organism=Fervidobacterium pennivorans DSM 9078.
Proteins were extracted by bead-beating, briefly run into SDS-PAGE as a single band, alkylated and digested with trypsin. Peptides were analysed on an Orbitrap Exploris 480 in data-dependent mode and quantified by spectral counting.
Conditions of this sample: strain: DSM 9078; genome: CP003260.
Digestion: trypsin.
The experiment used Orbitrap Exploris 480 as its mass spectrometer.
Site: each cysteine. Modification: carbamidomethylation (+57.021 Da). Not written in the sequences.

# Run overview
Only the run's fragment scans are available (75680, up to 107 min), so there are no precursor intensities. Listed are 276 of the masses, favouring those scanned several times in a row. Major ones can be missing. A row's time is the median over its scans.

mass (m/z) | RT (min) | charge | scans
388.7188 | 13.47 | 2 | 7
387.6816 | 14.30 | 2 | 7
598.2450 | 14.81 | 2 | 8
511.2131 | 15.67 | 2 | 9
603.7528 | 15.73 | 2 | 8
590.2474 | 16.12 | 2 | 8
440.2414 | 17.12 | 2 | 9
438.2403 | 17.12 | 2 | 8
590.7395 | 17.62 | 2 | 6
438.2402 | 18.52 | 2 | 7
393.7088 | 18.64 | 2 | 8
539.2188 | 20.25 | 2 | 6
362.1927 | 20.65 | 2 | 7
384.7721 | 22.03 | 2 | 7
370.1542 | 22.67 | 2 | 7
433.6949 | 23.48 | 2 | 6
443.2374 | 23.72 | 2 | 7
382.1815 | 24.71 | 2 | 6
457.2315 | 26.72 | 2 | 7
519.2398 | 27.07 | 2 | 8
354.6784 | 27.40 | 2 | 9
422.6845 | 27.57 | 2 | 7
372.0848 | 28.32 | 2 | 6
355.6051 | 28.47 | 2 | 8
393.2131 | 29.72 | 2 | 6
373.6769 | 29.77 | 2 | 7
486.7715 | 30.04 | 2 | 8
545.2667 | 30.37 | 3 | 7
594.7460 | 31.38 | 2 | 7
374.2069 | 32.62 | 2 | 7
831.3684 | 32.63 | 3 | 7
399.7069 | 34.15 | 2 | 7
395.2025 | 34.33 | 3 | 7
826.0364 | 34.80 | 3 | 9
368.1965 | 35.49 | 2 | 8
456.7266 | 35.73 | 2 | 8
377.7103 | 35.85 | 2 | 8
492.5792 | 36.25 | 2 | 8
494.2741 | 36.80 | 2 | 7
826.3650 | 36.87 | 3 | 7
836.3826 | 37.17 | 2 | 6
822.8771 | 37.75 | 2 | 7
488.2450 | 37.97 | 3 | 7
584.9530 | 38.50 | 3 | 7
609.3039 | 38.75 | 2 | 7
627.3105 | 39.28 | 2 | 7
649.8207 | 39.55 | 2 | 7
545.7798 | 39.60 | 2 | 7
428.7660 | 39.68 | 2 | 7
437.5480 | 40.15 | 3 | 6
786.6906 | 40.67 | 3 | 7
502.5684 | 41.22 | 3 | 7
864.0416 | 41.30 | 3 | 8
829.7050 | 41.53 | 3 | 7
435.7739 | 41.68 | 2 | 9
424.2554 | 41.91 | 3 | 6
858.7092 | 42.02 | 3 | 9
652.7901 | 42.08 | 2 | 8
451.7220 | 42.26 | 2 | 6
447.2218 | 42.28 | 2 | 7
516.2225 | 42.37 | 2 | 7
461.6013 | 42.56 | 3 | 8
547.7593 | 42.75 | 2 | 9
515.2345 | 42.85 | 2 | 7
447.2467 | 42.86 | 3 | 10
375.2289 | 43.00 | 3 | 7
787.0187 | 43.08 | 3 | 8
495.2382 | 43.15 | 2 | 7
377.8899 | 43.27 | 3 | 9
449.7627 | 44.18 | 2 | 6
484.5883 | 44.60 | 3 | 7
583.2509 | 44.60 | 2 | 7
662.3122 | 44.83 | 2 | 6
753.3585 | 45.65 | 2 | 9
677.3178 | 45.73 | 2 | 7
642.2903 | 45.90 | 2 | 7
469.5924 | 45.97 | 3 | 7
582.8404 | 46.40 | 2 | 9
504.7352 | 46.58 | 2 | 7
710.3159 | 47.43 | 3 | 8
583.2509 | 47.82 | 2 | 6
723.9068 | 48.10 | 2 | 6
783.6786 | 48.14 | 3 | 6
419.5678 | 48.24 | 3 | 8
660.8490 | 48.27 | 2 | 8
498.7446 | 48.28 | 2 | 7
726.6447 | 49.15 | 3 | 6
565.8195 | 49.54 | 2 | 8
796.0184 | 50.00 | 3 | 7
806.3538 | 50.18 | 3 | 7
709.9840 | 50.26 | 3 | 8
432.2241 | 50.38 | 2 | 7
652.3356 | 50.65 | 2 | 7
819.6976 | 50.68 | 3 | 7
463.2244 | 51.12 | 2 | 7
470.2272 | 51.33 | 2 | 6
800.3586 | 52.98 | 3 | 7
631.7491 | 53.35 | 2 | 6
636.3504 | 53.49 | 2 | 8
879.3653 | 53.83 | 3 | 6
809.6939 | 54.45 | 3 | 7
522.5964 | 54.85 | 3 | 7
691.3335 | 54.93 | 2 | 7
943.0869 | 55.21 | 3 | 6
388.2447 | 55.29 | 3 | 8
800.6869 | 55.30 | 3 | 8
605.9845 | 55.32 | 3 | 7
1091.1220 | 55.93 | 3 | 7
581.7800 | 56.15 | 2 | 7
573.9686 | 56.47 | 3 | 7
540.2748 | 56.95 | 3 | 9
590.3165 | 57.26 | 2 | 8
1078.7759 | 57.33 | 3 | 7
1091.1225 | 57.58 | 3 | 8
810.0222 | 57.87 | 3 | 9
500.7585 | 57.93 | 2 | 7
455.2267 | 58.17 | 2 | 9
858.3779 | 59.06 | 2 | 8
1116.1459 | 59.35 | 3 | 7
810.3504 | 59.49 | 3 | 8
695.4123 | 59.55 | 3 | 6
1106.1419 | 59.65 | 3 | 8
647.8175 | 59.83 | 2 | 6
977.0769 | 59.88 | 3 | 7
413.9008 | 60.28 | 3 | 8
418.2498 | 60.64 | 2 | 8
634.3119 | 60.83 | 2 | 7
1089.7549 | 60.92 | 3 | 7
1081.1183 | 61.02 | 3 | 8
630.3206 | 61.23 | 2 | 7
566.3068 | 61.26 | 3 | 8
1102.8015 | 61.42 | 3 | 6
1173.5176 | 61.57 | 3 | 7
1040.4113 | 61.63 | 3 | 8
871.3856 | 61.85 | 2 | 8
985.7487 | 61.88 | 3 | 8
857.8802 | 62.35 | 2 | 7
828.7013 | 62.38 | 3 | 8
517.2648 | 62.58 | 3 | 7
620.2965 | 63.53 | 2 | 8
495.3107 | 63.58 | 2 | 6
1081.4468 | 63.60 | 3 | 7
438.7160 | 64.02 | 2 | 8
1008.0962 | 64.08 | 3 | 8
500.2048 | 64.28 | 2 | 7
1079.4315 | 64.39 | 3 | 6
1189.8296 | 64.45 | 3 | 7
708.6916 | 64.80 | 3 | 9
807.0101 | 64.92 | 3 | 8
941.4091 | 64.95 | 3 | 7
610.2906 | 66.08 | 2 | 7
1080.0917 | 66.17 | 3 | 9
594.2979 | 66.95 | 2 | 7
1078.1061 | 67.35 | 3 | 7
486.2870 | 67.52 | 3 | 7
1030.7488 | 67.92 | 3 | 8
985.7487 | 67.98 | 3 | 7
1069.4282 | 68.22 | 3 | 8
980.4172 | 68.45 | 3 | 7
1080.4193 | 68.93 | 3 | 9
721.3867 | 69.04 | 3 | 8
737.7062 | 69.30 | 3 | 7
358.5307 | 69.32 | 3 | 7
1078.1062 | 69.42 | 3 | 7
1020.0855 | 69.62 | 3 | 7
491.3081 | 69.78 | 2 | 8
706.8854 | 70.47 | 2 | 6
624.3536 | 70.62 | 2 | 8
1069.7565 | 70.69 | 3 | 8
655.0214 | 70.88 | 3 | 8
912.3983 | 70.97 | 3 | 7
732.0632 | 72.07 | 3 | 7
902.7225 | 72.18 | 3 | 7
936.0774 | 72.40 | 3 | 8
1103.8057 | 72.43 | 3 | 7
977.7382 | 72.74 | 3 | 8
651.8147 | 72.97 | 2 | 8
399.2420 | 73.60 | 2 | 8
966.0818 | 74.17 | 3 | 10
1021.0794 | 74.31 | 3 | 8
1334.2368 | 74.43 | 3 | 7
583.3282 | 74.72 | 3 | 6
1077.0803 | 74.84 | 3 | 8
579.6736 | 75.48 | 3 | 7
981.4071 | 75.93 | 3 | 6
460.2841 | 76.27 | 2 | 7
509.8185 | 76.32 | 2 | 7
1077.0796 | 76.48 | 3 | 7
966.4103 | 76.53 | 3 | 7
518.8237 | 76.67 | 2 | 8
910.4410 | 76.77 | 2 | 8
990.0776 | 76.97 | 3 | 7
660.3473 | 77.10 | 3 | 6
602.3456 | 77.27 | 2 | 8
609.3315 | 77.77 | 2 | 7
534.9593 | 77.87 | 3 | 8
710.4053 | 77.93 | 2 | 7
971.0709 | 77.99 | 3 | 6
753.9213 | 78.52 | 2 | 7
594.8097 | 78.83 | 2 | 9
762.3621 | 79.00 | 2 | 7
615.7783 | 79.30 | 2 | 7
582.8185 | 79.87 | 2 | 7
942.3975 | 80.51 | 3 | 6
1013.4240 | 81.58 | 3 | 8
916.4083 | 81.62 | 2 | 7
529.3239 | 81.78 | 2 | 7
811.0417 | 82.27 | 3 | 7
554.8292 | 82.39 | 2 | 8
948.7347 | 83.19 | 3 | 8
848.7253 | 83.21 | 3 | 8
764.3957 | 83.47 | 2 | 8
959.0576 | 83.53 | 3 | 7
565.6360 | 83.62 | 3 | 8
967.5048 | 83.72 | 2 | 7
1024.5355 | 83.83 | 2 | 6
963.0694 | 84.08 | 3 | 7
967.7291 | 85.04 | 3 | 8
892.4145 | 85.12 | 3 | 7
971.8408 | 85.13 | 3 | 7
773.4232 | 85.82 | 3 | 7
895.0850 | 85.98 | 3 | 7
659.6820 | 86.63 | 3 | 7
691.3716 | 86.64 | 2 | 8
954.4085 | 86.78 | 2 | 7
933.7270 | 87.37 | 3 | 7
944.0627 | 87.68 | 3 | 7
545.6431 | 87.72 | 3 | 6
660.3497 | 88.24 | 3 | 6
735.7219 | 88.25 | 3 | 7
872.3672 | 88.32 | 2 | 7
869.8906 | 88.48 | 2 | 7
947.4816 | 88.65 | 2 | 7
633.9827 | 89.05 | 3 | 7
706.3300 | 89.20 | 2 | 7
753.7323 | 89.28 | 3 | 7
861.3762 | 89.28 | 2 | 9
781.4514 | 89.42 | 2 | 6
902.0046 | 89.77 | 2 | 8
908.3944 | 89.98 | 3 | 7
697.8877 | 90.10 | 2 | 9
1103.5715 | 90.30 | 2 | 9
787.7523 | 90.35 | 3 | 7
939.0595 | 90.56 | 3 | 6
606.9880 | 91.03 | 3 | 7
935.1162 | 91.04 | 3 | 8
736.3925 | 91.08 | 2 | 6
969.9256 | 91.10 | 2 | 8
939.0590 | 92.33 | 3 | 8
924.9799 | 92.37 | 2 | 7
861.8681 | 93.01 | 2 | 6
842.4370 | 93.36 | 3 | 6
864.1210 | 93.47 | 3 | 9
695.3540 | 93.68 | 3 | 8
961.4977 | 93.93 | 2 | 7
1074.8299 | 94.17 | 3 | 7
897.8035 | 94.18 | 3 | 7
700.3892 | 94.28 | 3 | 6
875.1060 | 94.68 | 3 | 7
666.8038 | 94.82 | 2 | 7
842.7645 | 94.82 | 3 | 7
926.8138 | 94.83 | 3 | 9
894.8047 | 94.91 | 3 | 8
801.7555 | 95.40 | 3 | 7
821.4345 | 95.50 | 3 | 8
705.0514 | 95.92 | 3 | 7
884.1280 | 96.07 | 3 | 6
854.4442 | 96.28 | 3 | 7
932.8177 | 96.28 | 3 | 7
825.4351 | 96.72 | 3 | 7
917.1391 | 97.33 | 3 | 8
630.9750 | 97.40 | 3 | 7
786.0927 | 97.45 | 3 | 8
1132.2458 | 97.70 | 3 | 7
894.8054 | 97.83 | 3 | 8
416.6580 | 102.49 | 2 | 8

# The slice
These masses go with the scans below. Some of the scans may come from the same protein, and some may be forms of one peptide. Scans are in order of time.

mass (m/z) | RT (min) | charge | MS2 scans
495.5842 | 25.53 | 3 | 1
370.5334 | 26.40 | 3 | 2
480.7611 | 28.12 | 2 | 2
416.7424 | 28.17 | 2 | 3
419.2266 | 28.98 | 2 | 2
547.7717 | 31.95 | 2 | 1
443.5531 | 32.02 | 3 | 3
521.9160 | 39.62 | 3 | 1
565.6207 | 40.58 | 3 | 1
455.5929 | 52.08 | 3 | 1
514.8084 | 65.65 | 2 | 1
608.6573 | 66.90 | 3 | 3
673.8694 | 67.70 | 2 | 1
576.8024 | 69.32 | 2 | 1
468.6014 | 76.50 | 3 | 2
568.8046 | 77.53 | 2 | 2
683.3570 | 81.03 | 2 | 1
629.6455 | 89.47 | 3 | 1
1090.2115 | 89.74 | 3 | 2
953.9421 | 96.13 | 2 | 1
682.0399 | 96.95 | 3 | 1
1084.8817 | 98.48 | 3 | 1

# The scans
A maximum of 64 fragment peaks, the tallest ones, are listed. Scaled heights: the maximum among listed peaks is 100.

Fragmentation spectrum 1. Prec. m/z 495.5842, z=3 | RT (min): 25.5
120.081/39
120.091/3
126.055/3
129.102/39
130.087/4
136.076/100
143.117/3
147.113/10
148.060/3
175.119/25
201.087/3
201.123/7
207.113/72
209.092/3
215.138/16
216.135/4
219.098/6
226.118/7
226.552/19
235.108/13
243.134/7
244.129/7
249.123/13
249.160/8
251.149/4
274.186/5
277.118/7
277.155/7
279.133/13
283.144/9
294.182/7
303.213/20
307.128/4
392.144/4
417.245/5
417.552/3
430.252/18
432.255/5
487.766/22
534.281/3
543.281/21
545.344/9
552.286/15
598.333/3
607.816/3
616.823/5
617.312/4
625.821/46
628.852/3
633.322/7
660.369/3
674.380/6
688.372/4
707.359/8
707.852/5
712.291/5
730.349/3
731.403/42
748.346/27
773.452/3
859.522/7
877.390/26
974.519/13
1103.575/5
Fragment matches: y1 +R (175.119), y2 +K (303.213), y3 +E (432.255), y4 +L (545.344), y5 +E (674.380), y6 +G (731.403), y7²⁺ +K (430.252), y8 +D (974.519), y8²⁺ (487.766), y9 +E (1103.575), y9²⁺ (552.286), y10²⁺ +F (625.821), y10³⁺ (417.552), y11²⁺ +Y (707.359), b2 +AY (235.108), y9-H2O²⁺ (543.281), y10-NH3²⁺ (617.312), a2 (207.113), int(EL-CO) (215.138), int(DK-CO) (216.135), int(EL) (243.134), int(DK) (244.129), int(FE-CO) (249.123), int(FE) (277.118), int(FED) (392.144), F immonium (120.081), Y immonium (136.076)
Proposed peptide: AYFEDKGELEKR
Estimated confidence: 99%
Other possibilities: none close
Protein: Probable glycine dehydrogenase (decarboxylating) subunit 2 (gcvPB, H9UCE6)

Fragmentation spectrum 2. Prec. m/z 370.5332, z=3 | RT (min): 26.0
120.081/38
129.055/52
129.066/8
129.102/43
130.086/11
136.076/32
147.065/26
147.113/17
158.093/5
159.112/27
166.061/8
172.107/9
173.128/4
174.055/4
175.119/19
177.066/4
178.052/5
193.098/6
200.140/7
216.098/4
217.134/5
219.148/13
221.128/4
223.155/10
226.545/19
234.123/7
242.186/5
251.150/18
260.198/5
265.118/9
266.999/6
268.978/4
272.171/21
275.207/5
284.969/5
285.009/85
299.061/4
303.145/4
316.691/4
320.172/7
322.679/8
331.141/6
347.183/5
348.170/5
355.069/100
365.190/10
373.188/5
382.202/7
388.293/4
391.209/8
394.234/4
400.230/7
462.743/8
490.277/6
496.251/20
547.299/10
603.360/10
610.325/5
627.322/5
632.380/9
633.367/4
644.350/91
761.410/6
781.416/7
Fragment matches: y1 +R (175.119), y2 +P (272.171), y3 +Q (400.230), y4 +F (547.299), y5 +P (644.350), y5²⁺ (322.679), y6 +H (781.416), y6²⁺ (391.209), b2 +TN (216.098), y1-NH3 (158.093), y5-NH3 (627.322), int(PFQ) (373.188), F immonium (120.081)
Proposed peptide: TNLHPFQPR
Estimated confidence: 99%
Other possibilities: none close
Protein: Probable glycine dehydrogenase (decarboxylating) subunit 2 (gcvPB, H9UCE6)

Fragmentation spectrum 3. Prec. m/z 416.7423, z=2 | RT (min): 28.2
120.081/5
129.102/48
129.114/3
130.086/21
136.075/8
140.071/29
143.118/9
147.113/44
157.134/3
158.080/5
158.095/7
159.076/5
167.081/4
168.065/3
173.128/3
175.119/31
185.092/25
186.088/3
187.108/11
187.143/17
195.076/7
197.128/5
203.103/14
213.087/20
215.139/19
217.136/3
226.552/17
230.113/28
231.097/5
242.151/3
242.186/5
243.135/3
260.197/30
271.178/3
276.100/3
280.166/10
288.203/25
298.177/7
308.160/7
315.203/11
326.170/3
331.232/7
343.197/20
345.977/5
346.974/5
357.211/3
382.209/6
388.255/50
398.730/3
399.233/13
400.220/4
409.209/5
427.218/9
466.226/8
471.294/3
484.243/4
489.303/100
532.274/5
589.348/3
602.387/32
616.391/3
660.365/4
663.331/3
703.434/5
Fragment matches: y1 +K (147.113), y2 +I (260.197), y3 +A (331.232), y4 +G (388.255), y5 +T (489.303), y6 +I (602.387), y7 +T (703.434), b2 +ET (231.097), y1-H2O (129.102), y1-NH3 (130.086), y2-H2O (242.186), y5-H2O (471.294), b2-H2O (213.087), b3-H2O (326.170), b4-H2O (427.218), b5-H2O (484.243), a2 (203.103), int(TG) (159.076), int(TI-CO) (187.143), int(TI-H2O) (197.128), int(TI) (215.139), int(TGA) (230.113), int(GAI) (242.151), int(ITGA) (343.197)
Proposed peptide: ETITGAIK
Estimated confidence: 99%
Other possibilities: none close
Protein: Probable glycine dehydrogenase (decarboxylating) subunit 2 (gcvPB, H9UCE6)

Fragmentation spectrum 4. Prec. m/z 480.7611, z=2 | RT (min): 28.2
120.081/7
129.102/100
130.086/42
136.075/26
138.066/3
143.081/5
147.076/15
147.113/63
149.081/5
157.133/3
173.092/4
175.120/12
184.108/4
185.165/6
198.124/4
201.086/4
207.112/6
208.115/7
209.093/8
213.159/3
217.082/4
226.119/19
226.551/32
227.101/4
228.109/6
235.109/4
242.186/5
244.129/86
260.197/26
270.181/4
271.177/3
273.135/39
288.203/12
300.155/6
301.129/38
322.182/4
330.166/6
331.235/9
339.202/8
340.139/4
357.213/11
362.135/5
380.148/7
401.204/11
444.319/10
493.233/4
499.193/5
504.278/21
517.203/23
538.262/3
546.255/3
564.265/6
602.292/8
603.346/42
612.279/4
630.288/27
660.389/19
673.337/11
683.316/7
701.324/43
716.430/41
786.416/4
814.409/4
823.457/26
Fragment matches: y1 +K (147.113), y2 +L (260.197), y3 +A (331.235), y4 +L (444.319), y6 +TD (660.389), y7 +Y (823.457), b2 +HY (301.129), b4 +TD (517.203), b5 +L (630.288), b6 +A (701.324), b7 +L (814.409), y1-H2O (129.102), y1-NH3 (130.086), y2-H2O (242.186), b4-H2O (499.193), b5-H2O (612.279), b6-H2O (683.316), a2 (273.135), a5 (602.292), a7 (786.416), int(TD) (217.082), int(DLA) (300.155), int(TDL) (330.166), int(YTD-H2O) (362.135), int(YTD) (380.148), int(TDLA) (401.204), int(YTDL) (493.233), Y immonium (136.075)
Proposed peptide: HYTDLALK
Estimated confidence: 99%
Other possibilities: none close
Protein: Probable glycine dehydrogenase (decarboxylating) subunit 2 (gcvPB, H9UCE6)

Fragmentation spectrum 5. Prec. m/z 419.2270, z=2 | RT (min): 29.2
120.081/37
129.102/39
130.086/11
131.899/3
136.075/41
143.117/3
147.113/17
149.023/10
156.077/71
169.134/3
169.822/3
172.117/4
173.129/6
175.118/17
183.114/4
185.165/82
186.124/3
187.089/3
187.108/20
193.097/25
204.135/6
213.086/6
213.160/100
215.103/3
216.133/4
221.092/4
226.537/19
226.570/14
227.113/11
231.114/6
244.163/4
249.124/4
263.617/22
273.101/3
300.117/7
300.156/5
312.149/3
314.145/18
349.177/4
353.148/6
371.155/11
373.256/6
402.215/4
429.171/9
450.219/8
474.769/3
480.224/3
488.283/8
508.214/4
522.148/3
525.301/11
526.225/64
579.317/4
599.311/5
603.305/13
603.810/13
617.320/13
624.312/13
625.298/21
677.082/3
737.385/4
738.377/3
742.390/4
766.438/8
Fragment matches: y1 +H (156.077), y2 +A (227.113), y3 +S (314.145), y4 +D (429.171), y5 +P (526.225), y5²⁺ (263.617), y6 +V (625.298), y7 +L (738.377), b2 +VL (213.160), y5-H2O (508.214), a2 (185.165), int(PD) (213.086), int(PDS) (300.117), int(PDSA) (371.155)
Proposed peptide: VLVPDSAH
Estimated confidence: 99%
Other possibilities: none close
Protein: Probable glycine dehydrogenase (decarboxylating) subunit 2 (gcvPB, H9UCE6)

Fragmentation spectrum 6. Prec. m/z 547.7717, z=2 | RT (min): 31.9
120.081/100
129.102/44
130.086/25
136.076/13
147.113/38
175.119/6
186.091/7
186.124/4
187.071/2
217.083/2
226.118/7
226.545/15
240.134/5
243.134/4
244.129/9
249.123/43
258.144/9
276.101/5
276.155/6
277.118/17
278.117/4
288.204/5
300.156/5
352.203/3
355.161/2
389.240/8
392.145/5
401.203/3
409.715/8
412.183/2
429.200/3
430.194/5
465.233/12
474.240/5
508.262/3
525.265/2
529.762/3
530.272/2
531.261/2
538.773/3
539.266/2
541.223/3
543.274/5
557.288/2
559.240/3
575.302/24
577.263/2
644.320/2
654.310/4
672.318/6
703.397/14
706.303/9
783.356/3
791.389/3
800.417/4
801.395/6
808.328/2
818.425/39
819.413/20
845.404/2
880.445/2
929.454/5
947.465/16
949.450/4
Fragment matches: y1 +K (147.113), y2 +E (276.155), y3 +L (389.240), y5 +GE (575.302), y6 +K (703.397), y6²⁺ (352.203), y7 +D (818.425), y7²⁺ (409.715), y8 +E (947.465), y8²⁺ (474.240), b2 +FE (277.118), b3 +D (392.145), b5 +KG (577.263), b6 +E (706.303), y1-H2O (129.102), y1-NH3 (130.086), y2-H2O (258.144), y5-H2O (557.288), y7-H2O (800.417), y7-NH3 (801.395), y7-NH3²⁺ (401.203), y8-H2O (929.454), y8-H2O²⁺ (465.233), a2 (249.123), int(KG) (186.124), int(GE) (187.071), int(EL) (243.134), int(DK) (244.129), int(GEL) (300.156), int(GELE) (429.200), int(EDKG) (430.194), F immonium (120.081)
Proposed peptide: FEDKGELEK
Estimated confidence: 99%
Other possibilities: none close
Protein: Probable glycine dehydrogenase (decarboxylating) subunit 2 (gcvPB, H9UCE6)

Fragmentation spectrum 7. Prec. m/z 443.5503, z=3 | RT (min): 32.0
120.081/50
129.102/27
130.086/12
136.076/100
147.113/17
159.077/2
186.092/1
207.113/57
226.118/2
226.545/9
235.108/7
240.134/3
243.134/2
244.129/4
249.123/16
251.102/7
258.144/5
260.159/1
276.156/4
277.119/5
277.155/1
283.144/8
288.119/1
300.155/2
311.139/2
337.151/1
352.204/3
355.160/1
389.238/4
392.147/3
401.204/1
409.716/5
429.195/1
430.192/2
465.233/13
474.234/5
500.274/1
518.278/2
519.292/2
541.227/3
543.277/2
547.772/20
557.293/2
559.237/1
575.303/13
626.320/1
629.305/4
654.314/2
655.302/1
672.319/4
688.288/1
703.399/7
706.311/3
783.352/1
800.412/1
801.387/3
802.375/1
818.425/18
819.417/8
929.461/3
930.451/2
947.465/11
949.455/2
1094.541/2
Against scan 1, this peptide measures about 156.10 Da lighter. Shared peaks include that scan's b2. Moved by the same mass: scan 1's y2 to 147.113 (y1 here), y3 to 276.156 (y2 here), y4 to 389.238 (y3 here), y5 to 518.278 (y4 here), y6 to 575.303 (y5 here).
Fragment matches: y1 +K (147.113), y2 +E (276.156), y3 +L (389.238), y4 +E (518.278), y5 +G (575.303), y6 +K (703.399), y6²⁺ (352.204), y7 +D (818.425), y7²⁺ (409.716), y8 +E (947.465), y8²⁺ (474.234), y9 +F (1094.541), y9²⁺ (547.772), y10²⁺ +Y (629.305), b2 +AY (235.108), y1-H2O (129.102), y1-NH3 (130.086), y2-H2O (258.144), y4-H2O (500.274), y5-H2O (557.293), y7-H2O (800.412), y7-NH3²⁺ (401.204), y8-H2O (929.461), y8-NH3 (930.451), y8-H2O²⁺ (465.233), a2 (207.113), int(EL) (243.134), int(DK) (244.129), int(FE-CO) (249.123), int(FE) (277.119), int(YF-CO) (283.144), int(GEL) (300.155), int(YF) (311.139), int(FED) (392.147), int(GELE) (429.195), int(EDKG) (430.192), F immonium (120.081), Y immonium (136.076)
Proposed peptide: AYFEDKGELEK
Estimated confidence: 99%
Other possibilities: none close
Protein: Probable glycine dehydrogenase (decarboxylating) subunit 2 (gcvPB, H9UCE6)

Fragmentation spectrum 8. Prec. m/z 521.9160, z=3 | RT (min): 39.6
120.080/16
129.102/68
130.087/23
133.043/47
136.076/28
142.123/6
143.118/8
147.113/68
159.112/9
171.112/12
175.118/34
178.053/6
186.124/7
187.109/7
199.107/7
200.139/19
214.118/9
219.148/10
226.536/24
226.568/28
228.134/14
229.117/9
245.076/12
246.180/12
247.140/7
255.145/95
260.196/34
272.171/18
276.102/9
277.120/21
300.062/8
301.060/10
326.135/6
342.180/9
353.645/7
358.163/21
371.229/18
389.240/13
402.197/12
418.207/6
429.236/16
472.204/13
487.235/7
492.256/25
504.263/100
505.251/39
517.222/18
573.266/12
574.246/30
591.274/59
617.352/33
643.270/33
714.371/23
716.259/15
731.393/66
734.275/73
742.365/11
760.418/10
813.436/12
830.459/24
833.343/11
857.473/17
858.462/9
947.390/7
Fragment matches: y1 +K (147.113), y2 +L (260.196), y3 +E (389.240), y4 +D (504.263), y5 +L (617.352), y6 +N (731.393), y7 +V (830.459), b4 (402.197), b5 +D (517.222), b6 +G (574.246), b7 +C (734.275), b8 +V (833.343), b9 +N (947.390), y1-H2O (129.102), y1-NH3 (130.087), y3-H2O (371.229), y4-NH3 (487.235), y6-NH3 (714.371), y7-NH3 (813.436), y10-NH3²⁺ (573.266), b2-NH3 (199.107), b3-H2O (255.145), b7-H2O (716.259), int(VN-CO) (186.124), int(NL-CO) (200.139), int(VN) (214.118), int(NL) (228.134), int(LD) (229.117), int(ED) (245.076), int(NLDE) (472.204), C(cam) immonium (133.043)
Proposed peptide: KSGEDGCVNLDELK
Estimated confidence: 99%
Other possibilities: none close
Protein: Probable glycine dehydrogenase (decarboxylating) subunit 2 (gcvPB, H9UCE6)

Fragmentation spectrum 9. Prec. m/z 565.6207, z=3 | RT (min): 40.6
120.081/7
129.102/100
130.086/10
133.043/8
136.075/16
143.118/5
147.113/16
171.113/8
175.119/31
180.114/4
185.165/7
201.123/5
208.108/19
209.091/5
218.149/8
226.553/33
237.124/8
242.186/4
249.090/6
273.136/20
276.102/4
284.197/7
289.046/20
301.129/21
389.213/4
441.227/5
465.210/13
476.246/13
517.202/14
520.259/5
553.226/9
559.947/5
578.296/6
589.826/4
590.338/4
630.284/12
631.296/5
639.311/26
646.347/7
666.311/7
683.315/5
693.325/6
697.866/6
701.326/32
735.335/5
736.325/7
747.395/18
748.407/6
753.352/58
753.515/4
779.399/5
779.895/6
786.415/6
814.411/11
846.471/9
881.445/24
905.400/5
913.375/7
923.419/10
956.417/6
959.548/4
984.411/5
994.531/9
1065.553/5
Compared with scan 4, this peptide measures about 734.33 Da heavier. The peaks in common include that scan's b2, b4, b5, b6 and b7. Moved by the same mass: scan 4's y1 to 881.445 (y7 here), y2 to 994.531 (y8 here).
Fragment matches: y1 +R (175.119), y3 +VD (389.213), y4 +S (476.246), y5 +Y (639.311), y6 +N (753.352), y7 +K (881.445), y7²⁺ (441.227), y8 +L (994.531), y10²⁺ +LA (589.826), y12²⁺ +TD (697.866), y13²⁺ +Y (779.399), b2 +HY (301.129), b4 +TD (517.202), b5 +L (630.284), b6 +A (701.326), b7 +L (814.411), y6-H2O (735.335), y6-NH3 (736.325), b6-H2O (683.315), b9-NH3²⁺ (520.259), a2 (273.136), a7 (786.415), parent-NH3³⁺ (559.947), int(LK) (242.186), Y immonium (136.075), y13²⁺ M+1 (779.895)
Proposed peptide: HYTDLALKNYSVDR
Estimated confidence: 99%
Other possibilities: none close
Protein: Probable glycine dehydrogenase (decarboxylating) subunit 2 (gcvPB, H9UCE6)

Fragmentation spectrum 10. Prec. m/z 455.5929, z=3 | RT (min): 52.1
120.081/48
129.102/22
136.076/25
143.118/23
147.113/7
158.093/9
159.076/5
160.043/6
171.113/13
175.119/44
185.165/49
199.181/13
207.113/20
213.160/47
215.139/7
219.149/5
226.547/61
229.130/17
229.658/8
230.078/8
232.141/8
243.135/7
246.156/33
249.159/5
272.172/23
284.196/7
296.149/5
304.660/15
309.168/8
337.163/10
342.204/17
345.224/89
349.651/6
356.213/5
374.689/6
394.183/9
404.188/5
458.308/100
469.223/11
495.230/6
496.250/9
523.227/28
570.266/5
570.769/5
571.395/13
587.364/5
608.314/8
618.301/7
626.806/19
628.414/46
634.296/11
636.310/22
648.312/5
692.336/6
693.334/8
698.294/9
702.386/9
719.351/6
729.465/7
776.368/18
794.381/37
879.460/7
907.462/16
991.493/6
Fragment matches: y1 +R (175.119), y2 +A (246.156), y3 +V (345.224), y4 +L (458.308), y4²⁺ (229.658), y5 +L (571.395), y6 +G (628.414), y7 +T (729.465), b4 (337.163), b5 +G (394.183), b6 +E (523.227), b7 +L (636.310), b9 +TG (794.381), b10 +L (907.462), y1-NH3 (158.093), y2-NH3 (229.130), b7-H2O (618.301), b8-H2O (719.351), b9-H2O (776.368), a4 (309.168), a6 (495.230), a7 (608.314), int(GL-CO) (143.118), int(TG) (159.076), int(GL) (171.113), int(LV-CO) (185.165), int(LV) (213.160), int(LT) (215.139), int(EL) (243.135), int(GLL) (284.196)
Proposed peptide: AGAHGELTGLLVAR
Estimated confidence: 99%
Other possibilities: none close
Protein: Probable glycine dehydrogenase (decarboxylating) subunit 2 (gcvPB, H9UCE6)

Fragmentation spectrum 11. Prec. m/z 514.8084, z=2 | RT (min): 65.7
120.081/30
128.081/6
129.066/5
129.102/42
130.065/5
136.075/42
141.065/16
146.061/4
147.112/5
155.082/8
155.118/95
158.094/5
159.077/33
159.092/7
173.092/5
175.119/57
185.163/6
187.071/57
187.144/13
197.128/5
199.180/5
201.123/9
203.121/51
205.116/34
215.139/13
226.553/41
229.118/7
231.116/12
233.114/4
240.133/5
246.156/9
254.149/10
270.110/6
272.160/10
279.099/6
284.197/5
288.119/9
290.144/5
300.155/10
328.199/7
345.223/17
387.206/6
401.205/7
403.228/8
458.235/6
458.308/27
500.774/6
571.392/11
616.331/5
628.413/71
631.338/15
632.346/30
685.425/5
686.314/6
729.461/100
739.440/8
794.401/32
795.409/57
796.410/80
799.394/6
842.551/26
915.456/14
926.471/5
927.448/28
Against scan 10, the neutral mass is about 336.15 Da lighter. The peaks in common include that scan's y1, y2, y3, y4, y5, y6 and y7. Shifted by that mass: scan 10's b6 to 187.071 (b2 here), b7 to 300.155 (b3 here).
Fragment matches: y1 +R (175.119), y2 +A (246.156), y3 +V (345.223), y4 +L (458.308), y5 +L (571.392), y6 +G (628.413), y7 +T (729.461), y8 +L (842.551), b2 +GE (187.071), b3 +L (300.155), b4 +T (401.205), y1-NH3 (158.094), y3-NH3 (328.199), a2 (159.077), a3 (272.160), int(GLL) (284.197)
Proposed peptide: GELTGLLVAR
Estimated confidence: 99%
Other possibilities: none close
Protein: Probable glycine dehydrogenase (decarboxylating) subunit 2 (gcvPB, H9UCE6)

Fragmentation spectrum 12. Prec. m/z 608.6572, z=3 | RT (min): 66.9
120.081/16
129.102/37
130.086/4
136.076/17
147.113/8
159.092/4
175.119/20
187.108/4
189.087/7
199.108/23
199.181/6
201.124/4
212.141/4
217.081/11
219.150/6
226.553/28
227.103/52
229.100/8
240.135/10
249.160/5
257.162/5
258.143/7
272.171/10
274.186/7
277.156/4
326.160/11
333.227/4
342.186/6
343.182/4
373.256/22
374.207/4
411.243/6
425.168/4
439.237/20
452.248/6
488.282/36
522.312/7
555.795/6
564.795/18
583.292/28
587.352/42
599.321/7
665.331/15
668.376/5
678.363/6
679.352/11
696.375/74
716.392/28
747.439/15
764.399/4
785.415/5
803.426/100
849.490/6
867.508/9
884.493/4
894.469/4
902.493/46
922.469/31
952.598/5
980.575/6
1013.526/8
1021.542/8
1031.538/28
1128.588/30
Fragment matches: y1 +R (175.119), y2 +V (274.186), y3 +V (373.256), y4 +D (488.282), y5 +V (587.352), y6 +E (716.392), y7 +S (803.426), y8 +V (902.493), y9 +E (1031.538), y10 +P (1128.588), y10²⁺ (564.795), b2 +KE (258.143), b4 +PP (452.248), b5 +M (583.292), b6 +L (696.375), b8 +PE (922.469), b9 +V (1021.542), y2-NH3 (257.162), y7-H2O (785.415), y9-H2O (1013.526), y10-H2O²⁺ (555.795), b2-H2O (240.135), b6-H2O (678.363), b6-NH3 (679.352), a6 (668.376), a8 (894.469), int(VS) (187.108), int(SE-CO) (189.087), int(EP-CO) (199.108), int(SE) (217.081), int(EP) (227.103), int(PM) (229.100), int(PML) (342.186), int(PPML) (439.237), int(PPMLPE) (665.331)
Proposed peptide: KEPPMLPEVSEVDVVR
Estimated confidence: 99%
Other possibilities: none close
Protein: Probable glycine dehydrogenase (decarboxylating) subunit 2 (gcvPB, H9UCE6)

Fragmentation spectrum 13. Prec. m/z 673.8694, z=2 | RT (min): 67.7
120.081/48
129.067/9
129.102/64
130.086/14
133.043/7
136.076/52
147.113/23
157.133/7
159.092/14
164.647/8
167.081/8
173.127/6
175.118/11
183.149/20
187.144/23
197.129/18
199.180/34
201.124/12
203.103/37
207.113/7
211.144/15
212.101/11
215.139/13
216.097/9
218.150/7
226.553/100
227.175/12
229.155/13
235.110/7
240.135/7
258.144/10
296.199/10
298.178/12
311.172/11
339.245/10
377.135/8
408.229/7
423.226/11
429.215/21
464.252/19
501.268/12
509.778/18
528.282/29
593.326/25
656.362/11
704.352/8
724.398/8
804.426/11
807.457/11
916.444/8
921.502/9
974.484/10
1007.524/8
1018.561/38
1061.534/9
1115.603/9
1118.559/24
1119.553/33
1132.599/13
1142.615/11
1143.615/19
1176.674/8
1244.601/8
Fragment matches: y1 +K (147.113), y3 +FE (423.226), y5 +GL (593.326), y7 +TL (807.457), y8 +N (921.502), y9 +P (1018.561), y9²⁺ (509.778), y10 +N (1132.599), b2 +LT (215.139), y1-H2O (129.102), y1-NH3 (130.086), y2-H2O (258.144), y9-NH3²⁺ (501.268), b2-H2O (197.129), b3-H2O (311.172), b4-H2O (408.229), a2 (187.144), F immonium (120.081)
Proposed peptide: LTNPNTLGLFEK
Estimated confidence: 99%
Other possibilities: none close
Protein: Probable glycine dehydrogenase (decarboxylating) subunit 2 (gcvPB, H9UCE6)

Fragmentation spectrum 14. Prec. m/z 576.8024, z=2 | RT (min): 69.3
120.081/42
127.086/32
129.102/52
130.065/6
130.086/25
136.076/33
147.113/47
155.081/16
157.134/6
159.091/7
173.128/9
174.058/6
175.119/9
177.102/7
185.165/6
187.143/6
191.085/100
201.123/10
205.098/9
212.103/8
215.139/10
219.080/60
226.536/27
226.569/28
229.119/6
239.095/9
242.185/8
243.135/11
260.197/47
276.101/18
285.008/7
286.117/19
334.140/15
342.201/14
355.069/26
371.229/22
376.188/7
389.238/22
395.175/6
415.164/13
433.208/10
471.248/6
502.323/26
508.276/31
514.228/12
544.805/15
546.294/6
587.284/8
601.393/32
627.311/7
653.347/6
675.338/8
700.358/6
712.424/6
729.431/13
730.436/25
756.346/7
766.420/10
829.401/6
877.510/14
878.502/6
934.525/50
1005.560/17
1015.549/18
Fragment matches: y1 +K (147.113), y2 +L (260.197), y3 +E (389.238), y4 +I (502.323), y5 +V (601.393), y6 +E (730.436), y7 +F (877.510), y8 +G (934.525), y9 +A (1005.560), b2 +M(+15.99)A (219.080), b3 +G (276.101), y1-H2O (129.102), y1-NH3 (130.086), y2-H2O (242.185), y3-H2O (371.229), y6-H2O (712.424), b2-CH4SO (155.081), b3-CH4SO (212.103), b6-CH4SO (587.284), a2 (191.085), parent-CH4SO²⁺ (544.805), int(GF-CO) (177.102), int(EV-CO) (201.123), int(GF) (205.098), int(IE-CO) (215.139), int(EV) (229.119), int(IE) (243.135), int(GFE) (334.140), int(EVI) (342.201), int(FEV) (376.188), int(GFEV) (433.208), int(EVIE) (471.248), F immonium (120.081)
Proposed peptide: M(+15.99)AGFEVIELK
Estimated confidence: 99%
Other possibilities: none close
Protein: Probable glycine dehydrogenase (decarboxylating) subunit 2 (gcvPB, H9UCE6)

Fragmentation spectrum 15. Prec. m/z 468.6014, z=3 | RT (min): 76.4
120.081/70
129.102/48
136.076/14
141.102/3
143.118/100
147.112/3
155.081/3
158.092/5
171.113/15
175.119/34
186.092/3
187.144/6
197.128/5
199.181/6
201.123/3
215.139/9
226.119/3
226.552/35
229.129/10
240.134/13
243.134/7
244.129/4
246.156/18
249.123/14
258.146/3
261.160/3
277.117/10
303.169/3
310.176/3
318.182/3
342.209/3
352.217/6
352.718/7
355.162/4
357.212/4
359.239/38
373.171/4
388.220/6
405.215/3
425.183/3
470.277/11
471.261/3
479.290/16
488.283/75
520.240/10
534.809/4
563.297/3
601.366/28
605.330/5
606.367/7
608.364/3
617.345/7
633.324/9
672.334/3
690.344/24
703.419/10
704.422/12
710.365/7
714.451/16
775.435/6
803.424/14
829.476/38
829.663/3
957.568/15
Fragment matches: y1 +R (175.119), y2 +A (246.156), y3 +I (359.239), y4 +E (488.283), y5 +L (601.366), y6 +I (714.451), y7 +D (829.476), y8 +K (957.568), y8²⁺ (479.290), y10²⁺ +FE (617.345), b2 +GL (171.113), b3 +F (318.182), b6 +EKD (690.344), b7 +I (803.424), y1-NH3 (158.092), y2-NH3 (229.129), y3-NH3 (342.209), y4-H2O (470.277), y4-NH3 (471.261), y9-H2O²⁺ (534.809), b6-H2O (672.334), a2 (143.118), a7 (775.435), int(LE-CO) (215.139), int(EK-H2O) (240.134), int(LE) (243.134), int(KD) (244.129), int(FE-CO) (249.123), int(EK) (258.146), int(LF) (261.160), int(FE) (277.117), int(EKD-H2O) (355.162), int(KDI) (357.212), int(EKD) (373.171), int(FEK) (405.215), int(FEKD) (520.240), F immonium (120.081)
Proposed peptide: GLFEKDILEIAR
Estimated confidence: 99%
Other possibilities: none close
Protein: Probable glycine dehydrogenase (decarboxylating) subunit 2 (gcvPB, H9UCE6)

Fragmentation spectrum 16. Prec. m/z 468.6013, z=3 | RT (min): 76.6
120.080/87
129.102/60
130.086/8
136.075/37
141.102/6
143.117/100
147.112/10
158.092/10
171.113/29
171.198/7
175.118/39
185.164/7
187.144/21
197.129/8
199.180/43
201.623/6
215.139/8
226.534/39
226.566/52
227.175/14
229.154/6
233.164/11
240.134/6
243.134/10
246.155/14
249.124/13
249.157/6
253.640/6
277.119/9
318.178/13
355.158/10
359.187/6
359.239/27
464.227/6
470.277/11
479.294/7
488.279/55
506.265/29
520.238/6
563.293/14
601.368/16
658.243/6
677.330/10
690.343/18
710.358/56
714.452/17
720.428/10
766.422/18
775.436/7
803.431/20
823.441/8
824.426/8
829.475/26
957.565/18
Same precursor as scan 15 and at about the same time. Shared peaks include that scan's y2, y3, y4, y5, y6, y7, y8 and y8²⁺.
Fragment matches: y1 +R (175.118), y2 +A (246.155), y3 +I (359.239), y4 +E (488.279), y5 +L (601.368), y6 +I (714.452), y7 +D (829.475), y8 +K (957.565), y8²⁺ (479.294), b2 +GL (171.113), b3 +F (318.178), b6 +EKD (690.343), b7 +I (803.431), y1-NH3 (158.092), y4-H2O (470.277), a2 (143.117), a7 (775.436), int(IL-CO) (199.180), int(LE-CO) (215.139), int(IL) (227.175), int(LE) (243.134), int(FE-CO) (249.124), int(FE) (277.119), int(FEKD) (520.238), F immonium (120.080)
Proposed peptide: GLFEKDILEIAR
Estimated confidence: 99%
Other possibilities: none close
Protein: Probable glycine dehydrogenase (decarboxylating) subunit 2 (gcvPB, H9UCE6)

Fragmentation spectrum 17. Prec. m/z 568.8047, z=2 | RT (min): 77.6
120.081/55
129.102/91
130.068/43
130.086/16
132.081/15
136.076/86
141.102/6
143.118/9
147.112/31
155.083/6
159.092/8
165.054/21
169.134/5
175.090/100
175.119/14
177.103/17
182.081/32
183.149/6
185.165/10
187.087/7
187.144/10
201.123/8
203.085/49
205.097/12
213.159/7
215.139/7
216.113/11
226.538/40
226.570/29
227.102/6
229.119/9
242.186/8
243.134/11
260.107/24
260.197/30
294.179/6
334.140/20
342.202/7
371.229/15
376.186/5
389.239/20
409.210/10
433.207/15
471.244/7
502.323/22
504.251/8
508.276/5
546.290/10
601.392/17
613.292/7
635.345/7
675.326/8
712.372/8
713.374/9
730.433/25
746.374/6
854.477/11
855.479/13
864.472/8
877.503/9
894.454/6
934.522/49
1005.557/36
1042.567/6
Compared with scan 14, this peptide measures about 16.00 Da lighter. The peaks in common include scan 14's y2, y3, y4, y5, y6, y7, y8 and y9. Moved by the same mass: that scan's b2 to 203.085, b3 to 260.107.
Fragment matches: y1 +K (147.112), y2 +L (260.197), y3 +E (389.239), y4 +I (502.323), y5 +V (601.392), y6 +E (730.433), y7 +F (877.503), y8 +G (934.522), y9 +A (1005.557), b2 +MA (203.085), b3 +G (260.107), y1-H2O (129.102), y1-NH3 (130.086), y2-H2O (242.186), y3-H2O (371.229), a2 (175.090), int(GF-CO) (177.103), int(VI-CO) (185.165), int(EV-CO) (201.123), int(GF) (205.097), int(VI) (213.159), int(IE-CO) (215.139), int(EV) (229.119), int(IE) (243.134), int(GFE) (334.140), int(EVI) (342.202), int(FEV) (376.186), int(GFEV) (433.207), int(EVIE) (471.244), F immonium (120.081)
Proposed peptide: MAGFEVIELK
Estimated confidence: 99%
Other possibilities: none close
Protein: Probable glycine dehydrogenase (decarboxylating) subunit 2 (gcvPB, H9UCE6)

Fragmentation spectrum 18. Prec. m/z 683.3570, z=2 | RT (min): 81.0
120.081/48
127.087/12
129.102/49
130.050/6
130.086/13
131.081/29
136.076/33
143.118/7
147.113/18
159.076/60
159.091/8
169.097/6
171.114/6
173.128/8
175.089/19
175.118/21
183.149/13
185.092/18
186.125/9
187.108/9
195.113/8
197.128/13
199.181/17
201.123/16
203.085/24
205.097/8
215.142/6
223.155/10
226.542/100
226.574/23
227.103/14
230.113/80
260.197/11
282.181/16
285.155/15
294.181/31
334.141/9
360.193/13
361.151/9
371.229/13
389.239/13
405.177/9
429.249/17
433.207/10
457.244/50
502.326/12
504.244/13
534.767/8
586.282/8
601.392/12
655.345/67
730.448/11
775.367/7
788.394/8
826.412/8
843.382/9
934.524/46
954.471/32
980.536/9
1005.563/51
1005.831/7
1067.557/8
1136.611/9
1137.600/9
Against scan 17, this peptide measures about 229.10 Da heavier. Recurring here: that scan's y1, y2, y3, y4, y5, y8 and y9.
Fragment matches: y1 +K (147.113), y2 +L (260.197), y3 +E (389.239), y4 +I (502.326), y5 +V (601.392), y8 +GFE (934.524), y9 +A (1005.563), y10 +M (1136.611), b2 +SA (159.076), b3 +A (230.113), b4 +M (361.151), y1-H2O (129.102), y1-NH3 (130.086), y3-H2O (371.229), a2 (131.081), int(GFE) (334.141), int(AGFE) (405.177), int(GFEV) (433.207), F immonium (120.081)
Proposed peptide: SAAMAGFEVIELK
Estimated confidence: 99%
Other possibilities: none close
Protein: Probable glycine dehydrogenase (decarboxylating) subunit 2 (gcvPB, H9UCE6)

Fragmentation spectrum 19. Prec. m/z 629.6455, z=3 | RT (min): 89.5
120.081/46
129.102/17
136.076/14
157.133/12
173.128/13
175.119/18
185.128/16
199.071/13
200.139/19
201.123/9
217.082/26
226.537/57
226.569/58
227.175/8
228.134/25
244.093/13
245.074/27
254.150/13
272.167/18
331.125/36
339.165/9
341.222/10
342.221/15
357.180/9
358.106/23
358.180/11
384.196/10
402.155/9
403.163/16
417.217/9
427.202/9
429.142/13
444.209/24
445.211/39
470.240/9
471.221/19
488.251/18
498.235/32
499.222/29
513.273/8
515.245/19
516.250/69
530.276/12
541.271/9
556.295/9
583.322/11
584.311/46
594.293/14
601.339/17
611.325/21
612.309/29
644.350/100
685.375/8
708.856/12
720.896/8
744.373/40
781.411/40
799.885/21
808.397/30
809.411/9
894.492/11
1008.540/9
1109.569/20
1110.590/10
Relative to scan 2, this peptide measures about 777.34 Da heavier. Shared peaks include that scan's y1, y2, y5 and y6.
Fragment matches: y1 +R (175.119), y2 +P (272.167), y5 +PFQ (644.350), y6 +H (781.411), y7 +L (894.492), y8 +N (1008.540), y9 +T (1109.569), y11²⁺ +LF (685.375), y12²⁺ +A (720.896), b2 +ED (245.074), b14²⁺ (808.397), y4-NH3 (530.276), b3-H2O (358.106), b4-H2O (429.142), a2 (217.082), int(PFQP) (470.240), F immonium (120.081)
Proposed peptide: EDMAALFTNLHPFQPR
Estimated confidence: 99%
Other possibilities: none close
Protein: Probable glycine dehydrogenase (decarboxylating) subunit 2 (gcvPB, H9UCE6)

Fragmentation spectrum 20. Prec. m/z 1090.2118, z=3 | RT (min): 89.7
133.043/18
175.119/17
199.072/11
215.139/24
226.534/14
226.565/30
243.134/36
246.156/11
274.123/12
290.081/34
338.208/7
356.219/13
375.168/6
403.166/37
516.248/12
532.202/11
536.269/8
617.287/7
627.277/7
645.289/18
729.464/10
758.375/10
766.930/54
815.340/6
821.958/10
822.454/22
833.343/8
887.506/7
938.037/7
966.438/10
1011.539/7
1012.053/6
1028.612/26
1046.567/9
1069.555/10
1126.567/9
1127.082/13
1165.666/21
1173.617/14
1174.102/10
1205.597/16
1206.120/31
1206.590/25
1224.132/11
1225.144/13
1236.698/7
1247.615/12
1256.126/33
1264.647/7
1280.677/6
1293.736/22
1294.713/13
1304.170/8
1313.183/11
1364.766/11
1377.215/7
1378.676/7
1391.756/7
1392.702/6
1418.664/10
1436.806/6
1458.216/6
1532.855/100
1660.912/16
Against scan 10, this peptide measures about 1903.86 Da heavier. Recurring here: scan 10's y1, y2 and y7.
Fragment matches: y1 +R (175.119), y2 +A (246.156), y7 (729.464), y10 +GEL (1028.612), y11 +H (1165.666), y12 +A (1236.698), y13 +G (1293.736), y14 +A (1364.766), y16 +PA (1532.855), y16²⁺ (766.930), y17 +Q (1660.912), y18²⁺ +L (887.506), y19²⁺ +T (938.037), y20²⁺ +M(+15.99) (1011.539), y22²⁺ +DD (1126.567), y24²⁺ +GT (1205.597), y25²⁺ +T (1256.126), b2 +EL (243.134), b3 +L (356.219), b4 +C (516.248), b5 +E (645.289), b6 +I (758.375), y17-H2O²⁺ (821.958), y17-NH3²⁺ (822.454), y25-CH4SO²⁺ (1224.132), y25-NH3²⁺ (1247.615), y26-NH3²⁺ (1304.170), b3-H2O (338.208), b5-H2O (627.277), a2 (215.139), int(LC) (274.123), int(CE) (290.081), int(LCE) (403.166), C(cam) immonium (133.043)
Proposed peptide: ELLCEITGTDDM(+15.99)TLQPAAGAHGELTGLLVAR
Estimated confidence: 99%
Other possibilities: none close
Protein: Probable glycine dehydrogenase (decarboxylating) subunit 2 (gcvPB, H9UCE6)

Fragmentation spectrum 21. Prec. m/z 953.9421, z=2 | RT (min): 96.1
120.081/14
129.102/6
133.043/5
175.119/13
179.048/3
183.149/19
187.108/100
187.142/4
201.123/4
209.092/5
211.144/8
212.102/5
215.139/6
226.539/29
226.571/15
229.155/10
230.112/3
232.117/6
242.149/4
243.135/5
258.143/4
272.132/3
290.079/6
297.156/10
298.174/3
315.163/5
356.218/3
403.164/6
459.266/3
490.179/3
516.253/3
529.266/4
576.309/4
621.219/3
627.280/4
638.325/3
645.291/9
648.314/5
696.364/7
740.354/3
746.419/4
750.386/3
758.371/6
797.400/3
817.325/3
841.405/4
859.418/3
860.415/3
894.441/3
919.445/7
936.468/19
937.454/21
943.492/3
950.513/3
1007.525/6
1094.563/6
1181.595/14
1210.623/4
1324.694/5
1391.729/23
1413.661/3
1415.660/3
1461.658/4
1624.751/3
Against scan 20, this peptide measures about 1361.74 Da lighter. Recurring here: scan 20's b2, b3, b4, b5 and b6.
Fragment matches: y2 +PA (187.108), y3 +Q (315.163), b2 +EL (243.135), b3 +L (356.218), b4 +C (516.253), b5 +E (645.291), b6 +I (758.371), b7 +T (859.418), y3-H2O (297.156), b5-H2O (627.280), b6-H2O (740.354), b7-H2O (841.405), a2 (215.139), int(LCE) (403.164), C(cam) immonium (133.043)
Proposed peptide: ELLCEITGTDDMTLQPA
Estimated confidence: 99%
Other possibilities: none close
Protein: Probable glycine dehydrogenase (decarboxylating) subunit 2 (gcvPB, H9UCE6)

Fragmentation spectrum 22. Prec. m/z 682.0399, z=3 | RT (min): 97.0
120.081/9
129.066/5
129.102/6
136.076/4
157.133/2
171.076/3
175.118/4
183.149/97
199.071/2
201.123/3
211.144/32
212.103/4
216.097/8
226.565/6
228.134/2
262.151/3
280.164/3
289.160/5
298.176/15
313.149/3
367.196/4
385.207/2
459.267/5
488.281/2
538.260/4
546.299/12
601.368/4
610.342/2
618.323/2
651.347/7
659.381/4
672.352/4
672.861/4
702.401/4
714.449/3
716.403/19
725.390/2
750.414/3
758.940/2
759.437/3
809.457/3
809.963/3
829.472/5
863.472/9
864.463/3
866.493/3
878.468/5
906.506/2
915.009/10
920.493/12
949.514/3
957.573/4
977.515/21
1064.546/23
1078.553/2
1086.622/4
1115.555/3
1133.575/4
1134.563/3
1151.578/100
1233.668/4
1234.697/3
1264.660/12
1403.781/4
Compared with scan 15, the neutral mass is about 640.32 Da heavier. The peaks in common include that scan's y1, y4, y5, y6, y7 and y8.
Fragment matches: y1 +R (175.118), y4 +EIA (488.281), y5 +L (601.368), y6 +I (714.449), y7 +D (829.472), y8 +K (957.573), y9 +E (1086.622), y10 +F (1233.668), y12 +GL (1403.781), y12²⁺ (702.401), y13²⁺ +L (758.940), y14²⁺ +T (809.457), y15²⁺ +N (866.493), y16²⁺ +P (915.009), y16³⁺ (610.342), b2 +TN (216.097), b3 +P (313.149), y13-NH3²⁺ (750.414), y16-NH3²⁺ (906.506), b2-NH3 (199.071), F immonium (120.081), y13²⁺ M+1 (759.437), y14²⁺ M+1 (809.963)
Proposed peptide: TNPNTLGLFEKDILEIAR
Estimated confidence: 99%
Other possibilities: none close
Protein: Probable glycine dehydrogenase (decarboxylating) subunit 2 (gcvPB, H9UCE6)

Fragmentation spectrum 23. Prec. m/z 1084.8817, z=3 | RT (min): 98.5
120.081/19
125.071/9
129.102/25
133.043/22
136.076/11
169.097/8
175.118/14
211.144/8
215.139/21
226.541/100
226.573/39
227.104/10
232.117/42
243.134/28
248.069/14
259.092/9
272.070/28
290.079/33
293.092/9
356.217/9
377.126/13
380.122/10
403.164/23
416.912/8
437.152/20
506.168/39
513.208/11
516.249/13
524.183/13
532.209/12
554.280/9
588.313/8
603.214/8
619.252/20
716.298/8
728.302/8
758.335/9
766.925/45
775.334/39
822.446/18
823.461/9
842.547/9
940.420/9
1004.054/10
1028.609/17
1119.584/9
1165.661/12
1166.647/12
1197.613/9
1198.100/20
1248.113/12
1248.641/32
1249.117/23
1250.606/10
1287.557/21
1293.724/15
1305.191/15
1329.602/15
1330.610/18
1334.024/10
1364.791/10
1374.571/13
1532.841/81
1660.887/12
Relative to scan 20, this peptide measures about 15.99 Da lighter. The peaks in common include that scan's y1, y10, y11, y13, y14, y16, y16²⁺ and y17. Shifted by that mass, divided by the ion's charge: scan 20's y24²⁺ to 1197.613, y25²⁺ to 1248.113.
Fragment matches: y1 +R (175.118), y8 (842.547), y10 +GE (1028.609), y11 +H (1165.661), y13 +GA (1293.724), y14 +A (1364.791), y16 +PA (1532.841), y16²⁺ (766.925), y17 +Q (1660.887), y24²⁺ (1197.613), y25²⁺ +T (1248.113), b2 +EL (243.134), b3 +L (356.217), b4 +C (516.249), y17-NH3²⁺ (822.446), a2 (215.139), int(LCE) (403.164), C(cam) immonium (133.043)
Proposed peptide: ELLCEITGTDDMTLQPAAGAHGELTGLLVAR
Estimated confidence: 90%
Other possibilities: none close
Protein: Probable glycine dehydrogenase (decarboxylating) subunit 2 (gcvPB, H9UCE6)

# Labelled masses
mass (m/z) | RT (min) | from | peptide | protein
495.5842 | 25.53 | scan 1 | AYFEDKGELEKR | gcvPB
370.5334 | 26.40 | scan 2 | TNLHPFQPR | gcvPB
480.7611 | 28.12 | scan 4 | HYTDLALK | gcvPB
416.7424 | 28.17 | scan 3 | ETITGAIK | gcvPB
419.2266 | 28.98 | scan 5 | VLVPDSAH | gcvPB
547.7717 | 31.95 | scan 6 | FEDKGELEK | gcvPB
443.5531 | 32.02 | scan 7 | AYFEDKGELEK | gcvPB
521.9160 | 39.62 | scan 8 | KSGEDGCVNLDELK | gcvPB
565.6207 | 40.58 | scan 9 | HYTDLALKNYSVDR | gcvPB
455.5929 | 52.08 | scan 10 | AGAHGELTGLLVAR | gcvPB
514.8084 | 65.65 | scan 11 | GELTGLLVAR | gcvPB
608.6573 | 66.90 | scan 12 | KEPPMLPEVSEVDVVR | gcvPB
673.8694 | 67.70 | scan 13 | LTNPNTLGLFEK | gcvPB
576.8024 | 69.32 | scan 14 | M(+15.99)AGFEVIELK | gcvPB
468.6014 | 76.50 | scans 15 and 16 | GLFEKDILEIAR | gcvPB
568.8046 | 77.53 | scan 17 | MAGFEVIELK | gcvPB
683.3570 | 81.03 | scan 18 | SAAMAGFEVIELK | gcvPB
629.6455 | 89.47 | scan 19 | EDMAALFTNLHPFQPR | gcvPB
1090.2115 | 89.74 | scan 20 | ELLCEITGTDDM(+15.99)TLQPAAGAHGELTGLLVAR | gcvPB
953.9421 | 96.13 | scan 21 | ELLCEITGTDDMTLQPA | gcvPB
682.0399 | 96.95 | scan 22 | TNPNTLGLFEKDILEIAR | gcvPB
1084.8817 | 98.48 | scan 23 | ELLCEITGTDDMTLQPAAGAHGELTGLLVAR | gcvPB

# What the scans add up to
- Scans 1, 2, 3, 4, 5, 6, 7, 8, 9, 10, 11, 12, 13, 14, 15, 16, 17, 18, 19, 20, 21, 22 and 23: 20 peptides of Probable glycine dehydrogenase (decarboxylating) subunit 2 (gcvPB, H9UCE6). These scans cover residues 35-64, 82-105, 112-154, 157-164, 170-195 and 207-225 of its 477 residues.